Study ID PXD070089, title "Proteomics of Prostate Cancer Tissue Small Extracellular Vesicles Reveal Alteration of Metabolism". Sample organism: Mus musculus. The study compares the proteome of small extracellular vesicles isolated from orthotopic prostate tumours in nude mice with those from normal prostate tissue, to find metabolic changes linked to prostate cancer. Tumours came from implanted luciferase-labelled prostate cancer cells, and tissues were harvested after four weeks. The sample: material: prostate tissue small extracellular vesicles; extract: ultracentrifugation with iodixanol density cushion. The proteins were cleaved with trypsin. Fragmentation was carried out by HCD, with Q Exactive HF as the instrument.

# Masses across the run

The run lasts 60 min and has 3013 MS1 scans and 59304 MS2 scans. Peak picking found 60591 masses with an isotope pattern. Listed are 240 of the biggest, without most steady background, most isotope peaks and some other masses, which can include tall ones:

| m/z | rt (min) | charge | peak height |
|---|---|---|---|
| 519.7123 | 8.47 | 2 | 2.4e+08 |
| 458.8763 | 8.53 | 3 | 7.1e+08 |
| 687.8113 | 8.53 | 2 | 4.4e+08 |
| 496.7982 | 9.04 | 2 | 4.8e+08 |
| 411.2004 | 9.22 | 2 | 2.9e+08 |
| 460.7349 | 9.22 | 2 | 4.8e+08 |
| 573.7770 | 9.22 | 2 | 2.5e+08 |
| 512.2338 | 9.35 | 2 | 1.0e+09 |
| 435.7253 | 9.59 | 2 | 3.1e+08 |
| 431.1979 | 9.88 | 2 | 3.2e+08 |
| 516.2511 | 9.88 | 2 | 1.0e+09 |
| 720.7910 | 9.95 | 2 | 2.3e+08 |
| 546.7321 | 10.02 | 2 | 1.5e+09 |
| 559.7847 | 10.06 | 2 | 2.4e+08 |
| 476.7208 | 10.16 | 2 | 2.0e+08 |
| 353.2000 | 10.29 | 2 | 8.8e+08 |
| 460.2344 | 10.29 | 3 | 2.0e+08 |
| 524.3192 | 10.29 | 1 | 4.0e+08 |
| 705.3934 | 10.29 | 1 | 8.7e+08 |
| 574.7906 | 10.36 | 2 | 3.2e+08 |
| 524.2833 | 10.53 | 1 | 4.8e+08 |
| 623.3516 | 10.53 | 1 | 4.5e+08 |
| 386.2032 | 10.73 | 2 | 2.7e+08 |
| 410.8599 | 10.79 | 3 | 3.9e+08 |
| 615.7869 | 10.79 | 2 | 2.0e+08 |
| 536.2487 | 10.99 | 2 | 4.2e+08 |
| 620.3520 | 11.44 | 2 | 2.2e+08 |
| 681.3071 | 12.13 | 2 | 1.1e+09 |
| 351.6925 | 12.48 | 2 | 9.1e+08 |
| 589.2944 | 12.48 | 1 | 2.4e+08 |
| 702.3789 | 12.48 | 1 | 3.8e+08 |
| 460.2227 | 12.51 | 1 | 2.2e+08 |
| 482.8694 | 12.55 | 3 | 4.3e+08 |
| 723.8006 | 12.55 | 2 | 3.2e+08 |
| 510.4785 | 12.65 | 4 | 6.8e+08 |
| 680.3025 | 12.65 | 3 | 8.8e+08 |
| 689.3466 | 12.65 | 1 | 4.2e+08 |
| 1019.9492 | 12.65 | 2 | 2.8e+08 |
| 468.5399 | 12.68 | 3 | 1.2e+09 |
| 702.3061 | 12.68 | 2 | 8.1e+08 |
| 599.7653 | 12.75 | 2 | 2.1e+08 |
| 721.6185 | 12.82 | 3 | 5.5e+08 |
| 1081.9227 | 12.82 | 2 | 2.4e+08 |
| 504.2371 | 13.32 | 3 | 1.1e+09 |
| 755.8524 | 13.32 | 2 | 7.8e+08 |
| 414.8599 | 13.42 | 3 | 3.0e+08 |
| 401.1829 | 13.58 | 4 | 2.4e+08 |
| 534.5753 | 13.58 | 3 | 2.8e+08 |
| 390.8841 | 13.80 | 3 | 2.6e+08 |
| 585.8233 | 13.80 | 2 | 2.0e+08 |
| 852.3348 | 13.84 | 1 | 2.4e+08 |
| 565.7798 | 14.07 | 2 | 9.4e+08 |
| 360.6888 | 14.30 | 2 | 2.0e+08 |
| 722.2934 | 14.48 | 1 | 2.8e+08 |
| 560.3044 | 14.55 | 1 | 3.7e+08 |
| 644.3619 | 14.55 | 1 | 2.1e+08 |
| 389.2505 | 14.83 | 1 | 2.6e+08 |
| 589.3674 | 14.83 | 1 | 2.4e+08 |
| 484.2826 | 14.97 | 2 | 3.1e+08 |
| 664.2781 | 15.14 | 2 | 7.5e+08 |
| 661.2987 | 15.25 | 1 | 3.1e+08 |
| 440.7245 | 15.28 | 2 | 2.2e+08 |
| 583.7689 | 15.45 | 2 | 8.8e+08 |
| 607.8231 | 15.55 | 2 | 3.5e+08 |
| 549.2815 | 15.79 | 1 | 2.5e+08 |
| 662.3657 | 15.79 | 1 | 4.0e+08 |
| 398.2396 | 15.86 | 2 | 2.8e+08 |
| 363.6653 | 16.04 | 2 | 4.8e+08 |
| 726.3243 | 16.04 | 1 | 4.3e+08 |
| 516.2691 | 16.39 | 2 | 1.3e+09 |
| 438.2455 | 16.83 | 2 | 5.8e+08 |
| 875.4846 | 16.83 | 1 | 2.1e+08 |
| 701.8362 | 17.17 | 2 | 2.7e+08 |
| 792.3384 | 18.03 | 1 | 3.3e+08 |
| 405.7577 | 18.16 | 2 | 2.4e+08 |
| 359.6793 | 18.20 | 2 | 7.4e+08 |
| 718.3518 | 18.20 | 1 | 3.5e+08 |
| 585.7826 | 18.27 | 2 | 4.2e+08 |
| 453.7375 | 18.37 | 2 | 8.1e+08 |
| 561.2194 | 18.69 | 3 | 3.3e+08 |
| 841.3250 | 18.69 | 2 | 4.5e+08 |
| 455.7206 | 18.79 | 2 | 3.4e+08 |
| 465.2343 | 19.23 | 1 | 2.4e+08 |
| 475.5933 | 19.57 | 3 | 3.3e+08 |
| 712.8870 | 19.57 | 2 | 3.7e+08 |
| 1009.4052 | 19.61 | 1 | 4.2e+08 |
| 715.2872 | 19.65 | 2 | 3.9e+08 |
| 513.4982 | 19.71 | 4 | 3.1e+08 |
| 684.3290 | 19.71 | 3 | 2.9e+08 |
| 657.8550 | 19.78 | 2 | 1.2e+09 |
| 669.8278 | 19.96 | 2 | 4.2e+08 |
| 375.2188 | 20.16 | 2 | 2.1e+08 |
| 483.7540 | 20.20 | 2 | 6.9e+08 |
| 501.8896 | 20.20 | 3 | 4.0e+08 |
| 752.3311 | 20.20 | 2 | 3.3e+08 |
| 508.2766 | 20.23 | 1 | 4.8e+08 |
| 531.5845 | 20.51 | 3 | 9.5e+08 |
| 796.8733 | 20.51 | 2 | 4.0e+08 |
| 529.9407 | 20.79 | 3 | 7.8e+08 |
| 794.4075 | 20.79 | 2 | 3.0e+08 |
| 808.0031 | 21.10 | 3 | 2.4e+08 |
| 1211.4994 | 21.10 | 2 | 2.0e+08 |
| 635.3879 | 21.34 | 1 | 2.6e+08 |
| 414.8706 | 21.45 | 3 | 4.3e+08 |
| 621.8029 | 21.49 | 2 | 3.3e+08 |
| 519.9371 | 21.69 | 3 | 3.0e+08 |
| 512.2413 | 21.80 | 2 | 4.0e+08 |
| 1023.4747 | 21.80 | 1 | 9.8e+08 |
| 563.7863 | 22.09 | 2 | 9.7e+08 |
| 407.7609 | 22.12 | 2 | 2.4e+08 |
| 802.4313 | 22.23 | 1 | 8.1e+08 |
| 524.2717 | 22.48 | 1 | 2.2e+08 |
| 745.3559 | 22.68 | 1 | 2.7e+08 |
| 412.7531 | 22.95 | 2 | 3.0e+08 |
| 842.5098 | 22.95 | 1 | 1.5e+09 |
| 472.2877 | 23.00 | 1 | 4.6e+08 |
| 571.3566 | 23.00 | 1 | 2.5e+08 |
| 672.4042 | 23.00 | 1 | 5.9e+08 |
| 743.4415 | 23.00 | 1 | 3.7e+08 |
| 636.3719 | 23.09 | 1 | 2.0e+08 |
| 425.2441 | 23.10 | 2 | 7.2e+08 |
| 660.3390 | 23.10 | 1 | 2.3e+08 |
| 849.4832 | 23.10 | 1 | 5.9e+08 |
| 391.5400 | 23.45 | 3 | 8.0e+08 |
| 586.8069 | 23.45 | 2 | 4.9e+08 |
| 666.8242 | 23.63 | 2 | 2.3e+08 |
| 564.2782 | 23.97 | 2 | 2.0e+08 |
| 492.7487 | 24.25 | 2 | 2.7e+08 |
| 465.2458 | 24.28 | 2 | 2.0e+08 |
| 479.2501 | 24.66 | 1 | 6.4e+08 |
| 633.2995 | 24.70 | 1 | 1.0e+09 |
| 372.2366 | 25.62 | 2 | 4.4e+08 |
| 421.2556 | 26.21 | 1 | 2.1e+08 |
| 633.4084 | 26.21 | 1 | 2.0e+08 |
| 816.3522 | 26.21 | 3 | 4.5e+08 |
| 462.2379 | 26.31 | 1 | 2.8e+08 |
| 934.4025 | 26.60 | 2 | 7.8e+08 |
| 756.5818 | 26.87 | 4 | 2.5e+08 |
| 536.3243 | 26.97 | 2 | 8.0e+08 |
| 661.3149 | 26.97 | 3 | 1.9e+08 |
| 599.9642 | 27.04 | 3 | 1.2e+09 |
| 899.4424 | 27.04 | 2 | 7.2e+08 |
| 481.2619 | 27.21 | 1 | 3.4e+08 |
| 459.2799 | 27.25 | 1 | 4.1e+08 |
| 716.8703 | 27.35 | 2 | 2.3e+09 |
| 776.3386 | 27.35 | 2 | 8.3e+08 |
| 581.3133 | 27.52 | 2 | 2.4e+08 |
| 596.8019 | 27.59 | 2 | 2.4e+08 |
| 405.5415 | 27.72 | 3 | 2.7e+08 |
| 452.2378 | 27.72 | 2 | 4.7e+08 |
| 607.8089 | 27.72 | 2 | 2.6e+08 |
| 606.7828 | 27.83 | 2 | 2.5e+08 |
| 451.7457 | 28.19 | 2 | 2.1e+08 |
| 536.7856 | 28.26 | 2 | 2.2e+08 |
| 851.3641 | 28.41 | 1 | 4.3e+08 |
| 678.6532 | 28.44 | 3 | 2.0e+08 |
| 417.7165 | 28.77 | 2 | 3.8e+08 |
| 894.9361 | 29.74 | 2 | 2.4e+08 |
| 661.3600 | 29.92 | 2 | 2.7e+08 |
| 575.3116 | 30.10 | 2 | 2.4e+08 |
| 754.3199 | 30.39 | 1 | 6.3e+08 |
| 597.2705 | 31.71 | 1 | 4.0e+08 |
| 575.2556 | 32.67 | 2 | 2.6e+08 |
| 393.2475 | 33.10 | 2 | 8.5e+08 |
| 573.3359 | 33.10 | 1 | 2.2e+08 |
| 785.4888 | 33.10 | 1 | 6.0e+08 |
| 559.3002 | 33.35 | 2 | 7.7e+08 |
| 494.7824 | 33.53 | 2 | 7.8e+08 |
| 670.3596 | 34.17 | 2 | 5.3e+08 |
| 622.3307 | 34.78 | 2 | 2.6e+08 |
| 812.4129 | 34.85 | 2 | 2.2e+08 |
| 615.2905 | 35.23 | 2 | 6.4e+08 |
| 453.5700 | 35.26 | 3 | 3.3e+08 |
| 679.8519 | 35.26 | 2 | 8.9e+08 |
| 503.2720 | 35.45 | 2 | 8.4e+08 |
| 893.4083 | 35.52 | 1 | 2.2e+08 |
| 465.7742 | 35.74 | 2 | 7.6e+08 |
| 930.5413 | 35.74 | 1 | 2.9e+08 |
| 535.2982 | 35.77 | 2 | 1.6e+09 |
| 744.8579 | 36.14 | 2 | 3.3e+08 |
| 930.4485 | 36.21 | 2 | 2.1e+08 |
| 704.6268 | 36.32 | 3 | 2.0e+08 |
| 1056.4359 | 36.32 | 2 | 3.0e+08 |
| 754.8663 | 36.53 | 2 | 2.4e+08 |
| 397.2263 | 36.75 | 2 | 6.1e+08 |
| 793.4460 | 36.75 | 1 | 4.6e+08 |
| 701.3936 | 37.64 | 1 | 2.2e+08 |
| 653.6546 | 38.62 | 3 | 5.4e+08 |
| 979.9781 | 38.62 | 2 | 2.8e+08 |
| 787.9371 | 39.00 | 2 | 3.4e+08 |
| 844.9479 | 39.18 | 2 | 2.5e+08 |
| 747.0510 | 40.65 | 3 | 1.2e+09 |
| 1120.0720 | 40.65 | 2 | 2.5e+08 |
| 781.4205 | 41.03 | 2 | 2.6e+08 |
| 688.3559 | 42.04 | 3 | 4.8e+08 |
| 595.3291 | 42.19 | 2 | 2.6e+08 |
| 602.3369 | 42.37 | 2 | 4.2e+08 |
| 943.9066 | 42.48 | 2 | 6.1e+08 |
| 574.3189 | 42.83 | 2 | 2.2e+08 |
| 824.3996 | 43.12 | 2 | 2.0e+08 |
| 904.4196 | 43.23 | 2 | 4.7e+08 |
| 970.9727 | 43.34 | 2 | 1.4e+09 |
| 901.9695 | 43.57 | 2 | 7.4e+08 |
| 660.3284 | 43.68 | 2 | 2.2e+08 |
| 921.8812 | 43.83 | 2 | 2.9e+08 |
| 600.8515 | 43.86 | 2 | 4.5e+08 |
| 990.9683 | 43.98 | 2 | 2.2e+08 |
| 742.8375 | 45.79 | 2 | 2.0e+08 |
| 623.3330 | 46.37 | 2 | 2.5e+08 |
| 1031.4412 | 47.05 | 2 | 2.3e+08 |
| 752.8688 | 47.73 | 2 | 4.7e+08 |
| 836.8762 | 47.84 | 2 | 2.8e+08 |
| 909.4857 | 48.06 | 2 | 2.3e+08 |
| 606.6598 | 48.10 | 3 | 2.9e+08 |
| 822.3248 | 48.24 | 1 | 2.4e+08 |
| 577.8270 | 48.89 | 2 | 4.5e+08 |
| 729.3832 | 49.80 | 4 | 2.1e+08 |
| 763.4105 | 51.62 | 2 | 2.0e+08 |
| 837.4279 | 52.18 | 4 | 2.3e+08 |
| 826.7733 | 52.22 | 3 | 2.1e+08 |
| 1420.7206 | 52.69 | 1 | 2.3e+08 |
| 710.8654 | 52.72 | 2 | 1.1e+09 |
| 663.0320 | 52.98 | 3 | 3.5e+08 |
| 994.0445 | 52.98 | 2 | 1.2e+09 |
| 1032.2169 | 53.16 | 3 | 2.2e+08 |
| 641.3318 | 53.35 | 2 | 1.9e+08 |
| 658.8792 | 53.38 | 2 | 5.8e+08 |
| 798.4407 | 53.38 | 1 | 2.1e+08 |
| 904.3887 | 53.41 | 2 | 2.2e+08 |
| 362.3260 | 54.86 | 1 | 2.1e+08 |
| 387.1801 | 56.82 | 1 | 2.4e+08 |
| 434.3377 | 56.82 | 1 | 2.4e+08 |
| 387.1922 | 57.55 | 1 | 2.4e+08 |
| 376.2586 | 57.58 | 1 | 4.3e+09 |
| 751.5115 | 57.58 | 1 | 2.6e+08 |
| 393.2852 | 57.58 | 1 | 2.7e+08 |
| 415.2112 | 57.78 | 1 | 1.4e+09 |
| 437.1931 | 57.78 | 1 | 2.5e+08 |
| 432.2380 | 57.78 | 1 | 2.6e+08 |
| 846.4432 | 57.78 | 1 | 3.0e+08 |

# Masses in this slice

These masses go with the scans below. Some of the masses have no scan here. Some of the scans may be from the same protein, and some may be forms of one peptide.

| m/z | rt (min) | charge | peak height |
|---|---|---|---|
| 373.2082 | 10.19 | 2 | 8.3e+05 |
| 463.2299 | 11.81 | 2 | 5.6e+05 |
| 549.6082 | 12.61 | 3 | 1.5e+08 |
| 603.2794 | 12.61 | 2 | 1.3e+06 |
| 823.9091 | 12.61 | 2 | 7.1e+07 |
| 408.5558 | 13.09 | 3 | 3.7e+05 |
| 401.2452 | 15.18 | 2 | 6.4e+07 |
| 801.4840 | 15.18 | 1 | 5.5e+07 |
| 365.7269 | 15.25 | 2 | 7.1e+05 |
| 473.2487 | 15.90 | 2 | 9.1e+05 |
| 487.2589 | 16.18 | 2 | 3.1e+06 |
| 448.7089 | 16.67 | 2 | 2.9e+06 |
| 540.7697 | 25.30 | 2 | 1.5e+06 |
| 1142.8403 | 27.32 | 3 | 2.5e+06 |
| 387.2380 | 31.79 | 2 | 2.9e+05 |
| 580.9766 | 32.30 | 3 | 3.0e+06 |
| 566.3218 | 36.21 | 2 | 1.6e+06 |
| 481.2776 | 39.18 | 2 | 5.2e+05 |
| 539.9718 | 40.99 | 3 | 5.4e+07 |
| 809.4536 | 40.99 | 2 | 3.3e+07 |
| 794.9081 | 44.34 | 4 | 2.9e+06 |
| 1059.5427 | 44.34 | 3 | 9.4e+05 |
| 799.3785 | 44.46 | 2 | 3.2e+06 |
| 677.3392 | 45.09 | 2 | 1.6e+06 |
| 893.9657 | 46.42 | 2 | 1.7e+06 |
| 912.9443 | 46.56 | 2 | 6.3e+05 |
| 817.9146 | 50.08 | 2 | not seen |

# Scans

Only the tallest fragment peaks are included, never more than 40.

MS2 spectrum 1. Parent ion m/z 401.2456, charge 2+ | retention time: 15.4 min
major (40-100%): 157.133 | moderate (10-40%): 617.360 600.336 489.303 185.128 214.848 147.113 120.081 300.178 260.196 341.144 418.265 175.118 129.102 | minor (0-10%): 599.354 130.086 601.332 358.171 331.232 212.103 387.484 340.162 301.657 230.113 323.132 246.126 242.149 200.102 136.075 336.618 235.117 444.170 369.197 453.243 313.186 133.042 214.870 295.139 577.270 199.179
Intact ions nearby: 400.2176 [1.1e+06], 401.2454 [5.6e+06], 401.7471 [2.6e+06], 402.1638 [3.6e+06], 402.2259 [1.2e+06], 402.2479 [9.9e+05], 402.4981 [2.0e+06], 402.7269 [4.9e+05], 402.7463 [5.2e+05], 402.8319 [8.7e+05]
Peak labels: y1 at 147.113, y2 at 260.196, y3 at 331.232, y4 at 418.265, y5 at 489.303, y6 at 617.360, b2 at 185.128, b3 at 313.186, y1-H2O at 129.102, y1-NH3 at 130.086, y6-H2O at 599.354, y6-NH3 at 600.336, y6-H2O^2 at 300.178, b5-H2O at 453.243, a2 at 157.133, int(QA) at 200.102, int(ASA-H2O) at 212.103, int(ASA) at 230.113, int(LQ) at 242.149, int(QASA) at 358.171
Interpretation: ALQASALK (99%)

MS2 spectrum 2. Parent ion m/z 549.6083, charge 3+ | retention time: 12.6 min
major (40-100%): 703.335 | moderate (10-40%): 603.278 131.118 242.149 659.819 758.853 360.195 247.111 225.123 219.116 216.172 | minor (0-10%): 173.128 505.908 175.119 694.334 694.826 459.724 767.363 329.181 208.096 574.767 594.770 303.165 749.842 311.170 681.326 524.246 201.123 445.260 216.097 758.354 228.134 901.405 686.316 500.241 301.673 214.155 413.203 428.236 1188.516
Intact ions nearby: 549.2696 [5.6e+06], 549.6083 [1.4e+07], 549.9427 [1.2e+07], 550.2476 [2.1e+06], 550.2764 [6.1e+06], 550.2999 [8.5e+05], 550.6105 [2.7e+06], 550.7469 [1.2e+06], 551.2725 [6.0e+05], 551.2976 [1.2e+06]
Peak labels: y1 at 175.119, y3 at 445.260, y7^2 at 459.724, y8^2 at 524.246, y9^2 at 574.767, y10^2 at 603.278, y11^2 at 659.819, y13^2 at 767.363, b2 at 242.149, b3 at 329.181, y3-NH3 at 428.236, y5-NH3 at 686.316, y7-NH3 at 901.405, y10-NH3 at 1188.516, y10-NH3^2 at 594.770, y12-H2O^2 at 694.334, y12-NH3^2 at 694.826, y13-H2O^2 at 758.354, y13-NH3^2 at 758.853, b2-NH3 at 225.123, b3-H2O at 311.170, a2 at 214.155, int(SI-CO) at 173.128, int(SI) at 201.123, int(QS) at 216.097
Interpretation: LQSIGTENTEENRR (95%)

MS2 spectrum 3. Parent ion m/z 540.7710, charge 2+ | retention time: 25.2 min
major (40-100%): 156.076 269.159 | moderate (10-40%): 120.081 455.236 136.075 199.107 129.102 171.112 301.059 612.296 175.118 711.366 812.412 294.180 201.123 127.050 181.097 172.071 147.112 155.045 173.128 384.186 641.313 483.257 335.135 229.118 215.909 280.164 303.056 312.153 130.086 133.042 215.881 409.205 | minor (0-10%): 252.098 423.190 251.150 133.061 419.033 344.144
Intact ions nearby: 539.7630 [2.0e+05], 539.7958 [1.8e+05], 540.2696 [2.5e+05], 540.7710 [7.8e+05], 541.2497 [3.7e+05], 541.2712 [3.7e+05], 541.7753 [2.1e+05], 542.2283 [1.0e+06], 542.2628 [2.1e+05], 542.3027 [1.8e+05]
Peak labels: y1 at 156.076, y2 at 269.159, y3 at 384.186, y4 at 483.257, y5 at 612.296, y6 at 711.366, y7 at 812.412, y8^2 at 455.236, b2 at 172.071, y2-H2O at 251.150, b2-NH3 at 155.045, b3-NH3 at 252.098, int(EVD) at 344.144, int(PTVEVD) at 641.313
Interpretation: GNPTVEVDLH (99%)

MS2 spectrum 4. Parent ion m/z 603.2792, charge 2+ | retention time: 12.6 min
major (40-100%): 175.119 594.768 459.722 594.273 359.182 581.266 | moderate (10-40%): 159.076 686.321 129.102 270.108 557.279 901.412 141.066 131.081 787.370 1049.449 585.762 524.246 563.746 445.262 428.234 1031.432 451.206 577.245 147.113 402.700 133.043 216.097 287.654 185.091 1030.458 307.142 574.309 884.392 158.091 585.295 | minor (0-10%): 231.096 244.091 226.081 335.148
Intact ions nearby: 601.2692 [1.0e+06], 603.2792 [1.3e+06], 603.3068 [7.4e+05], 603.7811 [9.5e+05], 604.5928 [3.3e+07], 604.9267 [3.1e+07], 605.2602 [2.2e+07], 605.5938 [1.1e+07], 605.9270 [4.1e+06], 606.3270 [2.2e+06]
Relative to scan 2, the neutral mass is about 441.26 Da lighter. The two peak together, so the shorter may have broken off the longer in the ion source. The peaks in common include scan 2's y1, y3, y7^2 and y8^2.
Peak labels: y1 at 175.119, y3 at 445.262, y4 at 574.309, y6^2 at 402.700, y7^2 at 459.722, y8^2 at 524.246, b2 at 159.076, b9 at 1031.432, y1-NH3 at 158.091, y3-NH3 at 428.234, y4-NH3 at 557.279, y5-NH3 at 686.321, y6-NH3 at 787.370, y7-NH3 at 901.412, y7-NH3^2 at 451.206, y8-NH3 at 1030.458, b2-H2O at 141.066, b3-H2O at 270.108, a2 at 131.081, p-H2O^2 at 594.273, p-NH3^2 at 594.768, int(NT) at 216.097, int(EN-H2O) at 226.081, int(TE) at 231.096, int(EN) at 244.091
Interpretation: GTENTEENRR (99%)

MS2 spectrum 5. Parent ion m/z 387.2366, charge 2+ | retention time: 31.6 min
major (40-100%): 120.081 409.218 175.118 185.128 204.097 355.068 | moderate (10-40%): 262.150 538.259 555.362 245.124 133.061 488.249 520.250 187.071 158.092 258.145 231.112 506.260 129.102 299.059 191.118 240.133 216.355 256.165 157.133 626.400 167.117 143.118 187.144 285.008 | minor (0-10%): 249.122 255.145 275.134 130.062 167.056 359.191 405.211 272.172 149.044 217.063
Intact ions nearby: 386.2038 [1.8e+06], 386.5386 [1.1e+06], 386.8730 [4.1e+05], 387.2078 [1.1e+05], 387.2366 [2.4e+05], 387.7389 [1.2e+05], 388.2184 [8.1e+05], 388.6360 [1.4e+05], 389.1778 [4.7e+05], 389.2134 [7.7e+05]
Peak labels: y1 at 175.118, y2 at 272.172, y5 at 555.362, y6 at 626.400, y1-NH3 at 158.092, y2-NH3 at 255.145, a2 at 191.118, immonium F at 120.081
Interpretation: FAGLIPR (98%)

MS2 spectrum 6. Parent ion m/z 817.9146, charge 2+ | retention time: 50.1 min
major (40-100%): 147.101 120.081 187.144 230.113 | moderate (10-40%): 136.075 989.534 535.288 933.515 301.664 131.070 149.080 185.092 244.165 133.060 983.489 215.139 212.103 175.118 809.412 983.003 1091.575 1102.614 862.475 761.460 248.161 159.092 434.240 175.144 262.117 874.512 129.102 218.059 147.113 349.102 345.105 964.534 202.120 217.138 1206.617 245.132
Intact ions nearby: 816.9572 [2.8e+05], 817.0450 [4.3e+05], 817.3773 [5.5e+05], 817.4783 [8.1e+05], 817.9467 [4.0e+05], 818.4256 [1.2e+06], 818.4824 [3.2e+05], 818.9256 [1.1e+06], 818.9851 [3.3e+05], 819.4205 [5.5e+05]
Peak labels: y1 at 175.118, y8 at 862.475, y9 at 933.515, p-NH3^2 at 809.412, immonium F at 120.081
Interpretation: FS[-18.0106]NEEIAMATVTALR (15%); alternatively FSNE[-18.0106]EIAMATVTALR (10%); alternatively FSNEE[-18.0106]IAMATVTALR (10%)

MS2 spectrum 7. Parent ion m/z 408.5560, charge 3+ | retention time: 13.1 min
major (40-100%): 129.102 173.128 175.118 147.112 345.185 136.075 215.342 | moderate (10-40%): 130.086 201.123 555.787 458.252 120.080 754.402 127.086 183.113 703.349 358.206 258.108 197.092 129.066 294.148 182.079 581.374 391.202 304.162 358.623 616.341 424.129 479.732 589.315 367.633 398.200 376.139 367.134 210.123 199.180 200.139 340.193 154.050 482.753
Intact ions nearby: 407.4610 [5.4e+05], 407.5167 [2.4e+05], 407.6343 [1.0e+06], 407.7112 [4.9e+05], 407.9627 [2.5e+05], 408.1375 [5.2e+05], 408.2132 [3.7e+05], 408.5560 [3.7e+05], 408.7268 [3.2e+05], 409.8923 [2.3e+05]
Peak labels: y1 at 147.112, y5 at 754.402, y9^2 at 555.787, y1-H2O at 129.102, y1-NH3 at 130.086, y7-H2O^2 at 482.753, immonium Y at 136.075
Interpretation: IGAEVYHH[+57.0215]LK (20%); alternatively IGAEVYH[+57.0215]HLK (20%)

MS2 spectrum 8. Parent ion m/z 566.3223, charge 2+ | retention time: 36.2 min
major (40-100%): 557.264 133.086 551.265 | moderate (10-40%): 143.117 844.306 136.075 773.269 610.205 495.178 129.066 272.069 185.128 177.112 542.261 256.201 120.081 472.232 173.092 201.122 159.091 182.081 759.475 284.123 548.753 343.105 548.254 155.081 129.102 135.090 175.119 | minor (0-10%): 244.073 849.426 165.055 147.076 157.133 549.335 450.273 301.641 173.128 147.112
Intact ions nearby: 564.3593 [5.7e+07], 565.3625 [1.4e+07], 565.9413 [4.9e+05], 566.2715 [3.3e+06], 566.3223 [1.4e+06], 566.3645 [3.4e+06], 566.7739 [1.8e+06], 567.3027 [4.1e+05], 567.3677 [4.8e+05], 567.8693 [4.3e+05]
Peak labels: y1 at 147.112, y4 at 450.273, y5 at 549.335, y7 at 759.475, b2 at 173.092, y1-H2O at 129.102, b2-H2O at 155.081, b3-H2O at 284.123, immonium F at 120.081
Interpretation: ATEAPLVFVGK (90%)

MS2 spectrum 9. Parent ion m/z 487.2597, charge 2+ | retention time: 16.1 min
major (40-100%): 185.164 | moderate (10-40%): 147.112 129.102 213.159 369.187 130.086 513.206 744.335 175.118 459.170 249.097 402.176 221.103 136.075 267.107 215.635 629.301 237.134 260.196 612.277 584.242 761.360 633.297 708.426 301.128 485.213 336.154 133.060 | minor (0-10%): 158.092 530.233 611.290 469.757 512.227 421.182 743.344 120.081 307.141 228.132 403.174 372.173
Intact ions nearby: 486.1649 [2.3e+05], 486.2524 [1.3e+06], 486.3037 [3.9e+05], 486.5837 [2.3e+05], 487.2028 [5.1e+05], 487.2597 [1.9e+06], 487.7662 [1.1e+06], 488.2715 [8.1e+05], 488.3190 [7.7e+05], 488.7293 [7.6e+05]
Peak labels: y1 at 133.060, y3 at 369.187, y5 at 633.297, y6 at 761.360, b2 at 213.159, y6-H2O at 743.344, y6-NH3 at 744.335, y6-H2O^2 at 372.173, a2 at 185.164, int(TYH) at 402.176, int(QTYH) at 530.233, immonium Y at 136.075
Interpretation: IVQTYHVN (95%)

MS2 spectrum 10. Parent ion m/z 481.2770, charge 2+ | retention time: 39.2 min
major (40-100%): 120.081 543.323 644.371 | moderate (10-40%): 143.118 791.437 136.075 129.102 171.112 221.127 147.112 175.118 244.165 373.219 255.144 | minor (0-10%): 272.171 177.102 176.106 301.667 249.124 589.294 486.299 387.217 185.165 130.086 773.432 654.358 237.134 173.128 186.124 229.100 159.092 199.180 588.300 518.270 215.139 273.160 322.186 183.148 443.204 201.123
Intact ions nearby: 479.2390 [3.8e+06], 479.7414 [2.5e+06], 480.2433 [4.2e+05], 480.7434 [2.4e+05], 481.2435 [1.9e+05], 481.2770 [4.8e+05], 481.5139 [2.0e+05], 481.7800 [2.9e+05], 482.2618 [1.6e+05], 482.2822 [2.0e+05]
Peak labels: y1 at 175.118, y2 at 272.171, y3 at 373.219, y4 at 486.299, y5 at 543.323, y6 at 644.371, y7 at 791.437, b2 at 171.112, y2-NH3 at 255.144, y7-H2O at 773.432, y7-H2O^2 at 387.217, a2 at 143.118, int(LT) at 215.139, int(FT-CO) at 221.127, int(FT) at 249.124, immonium F at 120.081
Interpretation: GLFTGLTPR (99%)

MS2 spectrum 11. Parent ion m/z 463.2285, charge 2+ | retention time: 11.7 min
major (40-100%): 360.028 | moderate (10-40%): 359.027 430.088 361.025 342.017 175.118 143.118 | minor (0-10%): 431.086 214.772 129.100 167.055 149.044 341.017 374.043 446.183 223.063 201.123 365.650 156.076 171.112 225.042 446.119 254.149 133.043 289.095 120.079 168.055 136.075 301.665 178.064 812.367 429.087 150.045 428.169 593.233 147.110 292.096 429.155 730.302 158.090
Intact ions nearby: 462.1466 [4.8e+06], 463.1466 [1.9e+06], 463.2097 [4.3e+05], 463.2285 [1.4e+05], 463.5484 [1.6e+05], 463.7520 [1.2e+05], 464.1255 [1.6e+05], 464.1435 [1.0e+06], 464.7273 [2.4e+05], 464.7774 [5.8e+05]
Peak labels: y1 at 156.076, y7 at 812.367, b2 at 171.112, a2 at 143.118, immonium Y at 136.075
Interpretation: IGAEVYHH (25%)

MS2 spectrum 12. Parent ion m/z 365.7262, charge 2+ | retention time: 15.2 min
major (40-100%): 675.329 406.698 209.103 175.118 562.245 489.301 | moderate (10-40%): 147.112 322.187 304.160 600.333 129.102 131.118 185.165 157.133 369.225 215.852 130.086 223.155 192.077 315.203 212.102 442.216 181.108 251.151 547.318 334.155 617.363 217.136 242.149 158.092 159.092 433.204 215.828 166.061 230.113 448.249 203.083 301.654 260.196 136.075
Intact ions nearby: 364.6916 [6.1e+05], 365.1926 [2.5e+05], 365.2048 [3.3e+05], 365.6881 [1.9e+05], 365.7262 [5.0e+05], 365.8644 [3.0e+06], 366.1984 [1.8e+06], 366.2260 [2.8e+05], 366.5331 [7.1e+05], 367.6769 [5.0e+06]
Compared with scan 1, this peptide measures about 71.04 Da lighter. The peaks in common include scan 1's y1, y2, y5 and y6. Shifted by that mass: that scan's b3 to 242.149 (b2 here).
Peak labels: y1 at 147.112, y2 at 260.196, y5 at 489.301, y6 at 617.363, b2 at 242.149, y1-H2O at 129.102, y1-NH3 at 130.086, y6-NH3 at 600.333
Interpretation: LQASALK (95%)

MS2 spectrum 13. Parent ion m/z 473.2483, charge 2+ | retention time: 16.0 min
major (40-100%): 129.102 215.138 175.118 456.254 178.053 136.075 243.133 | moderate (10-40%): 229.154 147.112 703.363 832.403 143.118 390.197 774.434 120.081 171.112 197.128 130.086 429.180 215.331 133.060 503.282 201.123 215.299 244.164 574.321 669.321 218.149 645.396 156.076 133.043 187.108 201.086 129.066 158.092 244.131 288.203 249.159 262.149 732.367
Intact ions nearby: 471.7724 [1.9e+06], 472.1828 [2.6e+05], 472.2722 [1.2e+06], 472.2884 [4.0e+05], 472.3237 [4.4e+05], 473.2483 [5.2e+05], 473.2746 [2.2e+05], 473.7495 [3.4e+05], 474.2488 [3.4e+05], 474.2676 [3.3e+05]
Peak labels: y2 at 218.149, y4 at 390.197, y5 at 503.282, y6 at 574.321, y7 at 703.363, y8 at 832.403, b2 at 243.133, y2-NH3 at 201.123, a2 at 215.138
Interpretation: IEEALGDKA (99%)

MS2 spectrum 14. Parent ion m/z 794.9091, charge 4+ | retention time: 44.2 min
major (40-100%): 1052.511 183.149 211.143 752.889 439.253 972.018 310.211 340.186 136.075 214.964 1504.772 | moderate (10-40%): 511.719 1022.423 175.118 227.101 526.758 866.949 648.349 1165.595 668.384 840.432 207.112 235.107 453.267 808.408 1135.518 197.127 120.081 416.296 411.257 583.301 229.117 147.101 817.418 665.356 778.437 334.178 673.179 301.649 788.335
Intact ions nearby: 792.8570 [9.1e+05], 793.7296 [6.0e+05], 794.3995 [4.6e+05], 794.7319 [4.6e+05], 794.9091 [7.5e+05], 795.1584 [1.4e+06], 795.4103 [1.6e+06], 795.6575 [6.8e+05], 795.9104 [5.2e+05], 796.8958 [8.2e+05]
Peak labels: y1 at 175.118, y3 at 416.296, y5 at 668.384, y7 at 840.432, y9 at 1052.511, y9^2 at 526.758, y10 at 1165.595, y10^2 at 583.301, y13 at 1504.772, y13^2 at 752.889, y14^2 at 817.418, y15^2 at 866.949, y17^2 at 972.018, y17^3 at 648.349, b2 at 235.107, b9 at 1022.423, b10 at 1135.518, y14-H2O^2 at 808.408, a2 at 207.112, int(PI-CO) at 183.149, int(VP) at 197.127, int(PI) at 211.143, int(EP) at 227.101, int(VE) at 229.117, int(IVP) at 310.211, int(PEI) at 340.186, int(PIVE) at 439.253, int(PEIL) at 453.267, immonium Y at 136.075
Interpretation: YASIC[+57.0215]QQNGIVPIVEPEILPDGDHDLKR (90%)

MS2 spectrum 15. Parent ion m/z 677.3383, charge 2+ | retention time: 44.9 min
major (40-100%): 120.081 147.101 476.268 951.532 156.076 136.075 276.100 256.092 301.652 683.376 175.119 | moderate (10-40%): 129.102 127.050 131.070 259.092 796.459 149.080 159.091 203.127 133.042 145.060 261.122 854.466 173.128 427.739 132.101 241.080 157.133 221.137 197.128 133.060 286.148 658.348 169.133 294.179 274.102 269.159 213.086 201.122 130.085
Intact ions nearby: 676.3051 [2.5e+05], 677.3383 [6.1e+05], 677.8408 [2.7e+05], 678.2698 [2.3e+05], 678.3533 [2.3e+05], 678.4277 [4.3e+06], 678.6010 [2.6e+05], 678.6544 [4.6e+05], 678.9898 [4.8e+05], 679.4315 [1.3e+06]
Peak labels: y1 at 156.076, y2 at 269.159, y5 at 658.348, y7 at 854.466, y7^2 at 427.739, y8 at 951.532, y8^2 at 476.268, b2 at 145.060, b3 at 274.102, b2-H2O at 127.050, b3-H2O at 256.092, int(PPV) at 294.179, int(PPVFLE) at 683.376, immonium F at 120.081
Interpretation: GSEEPPVFLEIH (99%)

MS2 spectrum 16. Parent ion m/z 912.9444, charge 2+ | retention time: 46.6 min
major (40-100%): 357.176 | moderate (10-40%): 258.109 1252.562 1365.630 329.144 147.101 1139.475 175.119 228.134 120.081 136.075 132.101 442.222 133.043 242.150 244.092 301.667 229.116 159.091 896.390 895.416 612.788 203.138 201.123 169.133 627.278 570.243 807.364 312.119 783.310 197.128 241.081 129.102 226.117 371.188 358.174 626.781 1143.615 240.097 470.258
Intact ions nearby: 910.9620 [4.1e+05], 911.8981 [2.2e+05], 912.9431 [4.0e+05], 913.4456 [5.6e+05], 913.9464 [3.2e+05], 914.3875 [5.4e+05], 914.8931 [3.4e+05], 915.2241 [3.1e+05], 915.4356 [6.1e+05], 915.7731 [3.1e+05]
Peak labels: y1 at 132.101, y2 at 203.138, b2 at 229.116, b3 at 357.176, b4 at 470.258, b9 at 1139.475, b9^2 at 570.243, b10 at 1252.562, b10^2 at 626.781, b11 at 1365.630, y4-H2O at 442.222, a2 at 201.123, int(QEA) at 329.144, int(QLE) at 371.188, immonium C(cam) at 133.043, b10^2 13C at 627.278
Interpretation: IDQLEC[+57.0215]DHQLIQEAL (99%)

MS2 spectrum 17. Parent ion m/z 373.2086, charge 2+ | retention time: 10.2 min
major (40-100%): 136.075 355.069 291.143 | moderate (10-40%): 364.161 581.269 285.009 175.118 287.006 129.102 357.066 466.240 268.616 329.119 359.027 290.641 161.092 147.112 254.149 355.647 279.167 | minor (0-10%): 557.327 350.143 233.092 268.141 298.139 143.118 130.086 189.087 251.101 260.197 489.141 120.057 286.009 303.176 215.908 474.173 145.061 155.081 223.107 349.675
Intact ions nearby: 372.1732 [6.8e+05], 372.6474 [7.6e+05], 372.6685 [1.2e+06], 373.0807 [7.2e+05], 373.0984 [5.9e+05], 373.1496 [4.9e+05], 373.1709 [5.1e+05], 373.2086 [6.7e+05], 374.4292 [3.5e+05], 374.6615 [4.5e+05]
Peak labels: none made
Interpretation: unknown

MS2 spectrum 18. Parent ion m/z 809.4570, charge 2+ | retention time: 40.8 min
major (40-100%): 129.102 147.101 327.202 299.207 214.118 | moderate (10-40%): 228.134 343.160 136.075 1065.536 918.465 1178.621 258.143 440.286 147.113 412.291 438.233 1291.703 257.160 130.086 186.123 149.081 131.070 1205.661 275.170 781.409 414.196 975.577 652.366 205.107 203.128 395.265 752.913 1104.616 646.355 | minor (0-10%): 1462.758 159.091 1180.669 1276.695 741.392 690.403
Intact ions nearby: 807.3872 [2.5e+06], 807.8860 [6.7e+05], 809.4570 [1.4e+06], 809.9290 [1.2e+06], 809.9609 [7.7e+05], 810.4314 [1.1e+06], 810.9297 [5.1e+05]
Peak labels: y1 at 147.113, y2 at 275.170, y3 at 438.233, y5 at 652.366, y6 at 781.409, y7 at 918.465, y8 at 1065.536, y9 at 1178.621, y10 at 1291.703, y10^2 at 646.355, y13^2 at 752.913, b3 at 228.134, b4 at 327.202, b5 at 440.286, b11 at 1180.669, y1-H2O at 129.102, y1-NH3 at 130.086, y2-H2O at 257.160, y2-NH3 at 258.143, a4 at 299.207, a5 at 412.291, int(GGV) at 214.118, immonium Y at 136.075
Interpretation: IGGVILFHETLYQK (99%)

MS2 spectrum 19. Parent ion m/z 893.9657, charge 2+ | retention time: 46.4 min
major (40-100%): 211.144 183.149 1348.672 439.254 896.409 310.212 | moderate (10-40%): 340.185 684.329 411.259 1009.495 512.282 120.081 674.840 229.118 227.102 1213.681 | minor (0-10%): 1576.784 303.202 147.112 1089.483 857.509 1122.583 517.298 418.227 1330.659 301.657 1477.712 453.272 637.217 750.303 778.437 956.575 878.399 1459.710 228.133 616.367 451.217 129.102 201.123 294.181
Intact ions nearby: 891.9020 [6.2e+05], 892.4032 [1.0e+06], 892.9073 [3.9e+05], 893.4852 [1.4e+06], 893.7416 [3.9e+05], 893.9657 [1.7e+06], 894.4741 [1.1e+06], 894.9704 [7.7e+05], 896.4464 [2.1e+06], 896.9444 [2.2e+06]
Peak labels: y1 at 147.112, y4 at 512.282, y6 at 684.329, y8 at 896.409, y9 at 1009.495, y10 at 1122.583, y12 at 1348.672, y12^2 at 674.840, y13 at 1477.712, y14 at 1576.784, b2 at 211.144, b3 at 310.212, b4 at 439.254, b7 at 778.437, y1-H2O at 129.102, y8-H2O at 878.399, y12-H2O at 1330.659, y13-H2O at 1459.710, a2 at 183.149, a4 at 411.259, int(VE-CO) at 201.123, int(EP) at 227.102, int(VE) at 229.118, int(PEI) at 340.185, int(PEIL) at 453.272, int(PDGDHD) at 637.217
Interpretation: PIVEPEILPDGDHDLK (99%)

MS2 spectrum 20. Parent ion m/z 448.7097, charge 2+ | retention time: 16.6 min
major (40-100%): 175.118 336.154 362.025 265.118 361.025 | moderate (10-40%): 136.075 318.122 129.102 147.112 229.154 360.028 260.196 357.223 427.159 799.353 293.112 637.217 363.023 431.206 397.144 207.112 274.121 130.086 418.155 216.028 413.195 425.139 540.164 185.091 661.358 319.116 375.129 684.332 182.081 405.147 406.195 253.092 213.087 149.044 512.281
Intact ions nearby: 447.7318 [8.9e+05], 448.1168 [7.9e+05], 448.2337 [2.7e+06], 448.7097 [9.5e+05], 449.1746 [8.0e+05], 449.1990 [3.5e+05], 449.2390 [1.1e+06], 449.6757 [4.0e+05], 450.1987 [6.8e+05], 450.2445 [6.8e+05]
Relative to scan 19, the neutral mass is about 890.51 Da lighter. Shared peaks include scan 19's y1, y4 and y6.
Peak labels: y1 at 147.112, y2 at 260.196, y4 at 512.281, y6 at 684.332, y7 at 799.353, b2 at 213.087, b6 at 637.217, b6^2 at 319.116, y1-H2O at 129.102, y1-NH3 at 130.086, a2 at 185.091
Interpretation: PDGDHDLK (98%)

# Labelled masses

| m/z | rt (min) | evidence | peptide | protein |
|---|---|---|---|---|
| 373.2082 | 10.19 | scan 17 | unknown | - |
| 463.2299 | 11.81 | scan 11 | IGAEVYHH (only a guess) | Eno3, if the peptide is right |
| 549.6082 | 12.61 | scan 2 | LQSIGTENTEENRR | Aldoa |
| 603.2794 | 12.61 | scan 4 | GTENTEENRR | Aldoa |
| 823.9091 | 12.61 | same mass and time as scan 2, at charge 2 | LQSIGTENTEENRR | Aldoa |
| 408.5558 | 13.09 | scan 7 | IGAEVYHH[+57.0215]LK (only a guess) | Eno3, if the peptide is right |
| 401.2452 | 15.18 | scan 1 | ALQASALK | Aldoa |
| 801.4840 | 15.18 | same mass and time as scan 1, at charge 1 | ALQASALK | Aldoa |
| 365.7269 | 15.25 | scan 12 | LQASALK | Aldoa |
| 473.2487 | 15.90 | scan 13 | IEEALGDKA | Eno3 |
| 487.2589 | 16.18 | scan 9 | IVQTYHVN | Actn1 |
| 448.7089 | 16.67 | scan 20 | PDGDHDLK | Aldoa (or a close relative) |
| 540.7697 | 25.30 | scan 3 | GNPTVEVDLH | Eno3 |
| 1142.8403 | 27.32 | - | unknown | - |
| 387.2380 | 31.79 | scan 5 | FAGLIPR | Mtch2 |
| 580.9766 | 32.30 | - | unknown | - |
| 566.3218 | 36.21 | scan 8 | ATEAPLVFVGK | Lap3 |
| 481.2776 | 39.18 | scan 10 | GLFTGLTPR | Mtch2 |
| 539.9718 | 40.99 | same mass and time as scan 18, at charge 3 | IGGVILFHETLYQK | Aldoa (or a close relative) |
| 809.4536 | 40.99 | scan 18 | IGGVILFHETLYQK | Aldoa (or a close relative) |
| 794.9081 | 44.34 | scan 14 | YASIC[+57.0215]QQNGIVPIVEPEILPDGDHDLKR | Aldoa (or a close relative) |
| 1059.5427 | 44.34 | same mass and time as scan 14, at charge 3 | YASIC[+57.0215]QQNGIVPIVEPEILPDGDHDLKR | Aldoa (or a close relative) |
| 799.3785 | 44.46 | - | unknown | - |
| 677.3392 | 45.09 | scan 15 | GSEEPPVFLEIH | Lap3 |
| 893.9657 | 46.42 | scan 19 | PIVEPEILPDGDHDLK | Aldoa (or a close relative) |
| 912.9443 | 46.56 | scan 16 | IDQLEC[+57.0215]DHQLIQEAL | Actn1 |
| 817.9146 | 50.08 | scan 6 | FS[-18.0106]NEEIAMATVTALR (only a guess) | Aldoa, if the peptide is right |

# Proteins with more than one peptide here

- Scans 1, 2, 4, 12, 14, 18, 19 and 20: 8 peptides of Fructose-bisphosphate aldolase A (Aldoa, P05064). These scans cover residues 44-57, 74-87, 174-201 and 305-312 of its 364 residues. 4 of the peptides could also come from a close relative. Scan 6 may belong here too.
- Scans 3 and 13: 2 peptides of Beta-enolase (Eno3, P21550). These scans cover residues 16-25 and 413-421 of its 434 residues. Scans 7 and 11 may belong here too.
- Scans 5 and 10: 2 peptides of Mitochondrial carrier homolog 2 (Mtch2, Q791V5). These scans cover residues 69-77 and 179-185 of its 303 residues.
- Scans 8 and 15: 2 peptides of Cytosol aminopeptidase (Lap3, Q9CPY7). These scans cover residues 254-265 and 272-282 of its 519 residues.
- Scans 9 and 16: 2 peptides of Alpha-actinin-1 (Actn1, Q7TPR4). These scans cover residues 578-585 and 685-699 of its 892 residues.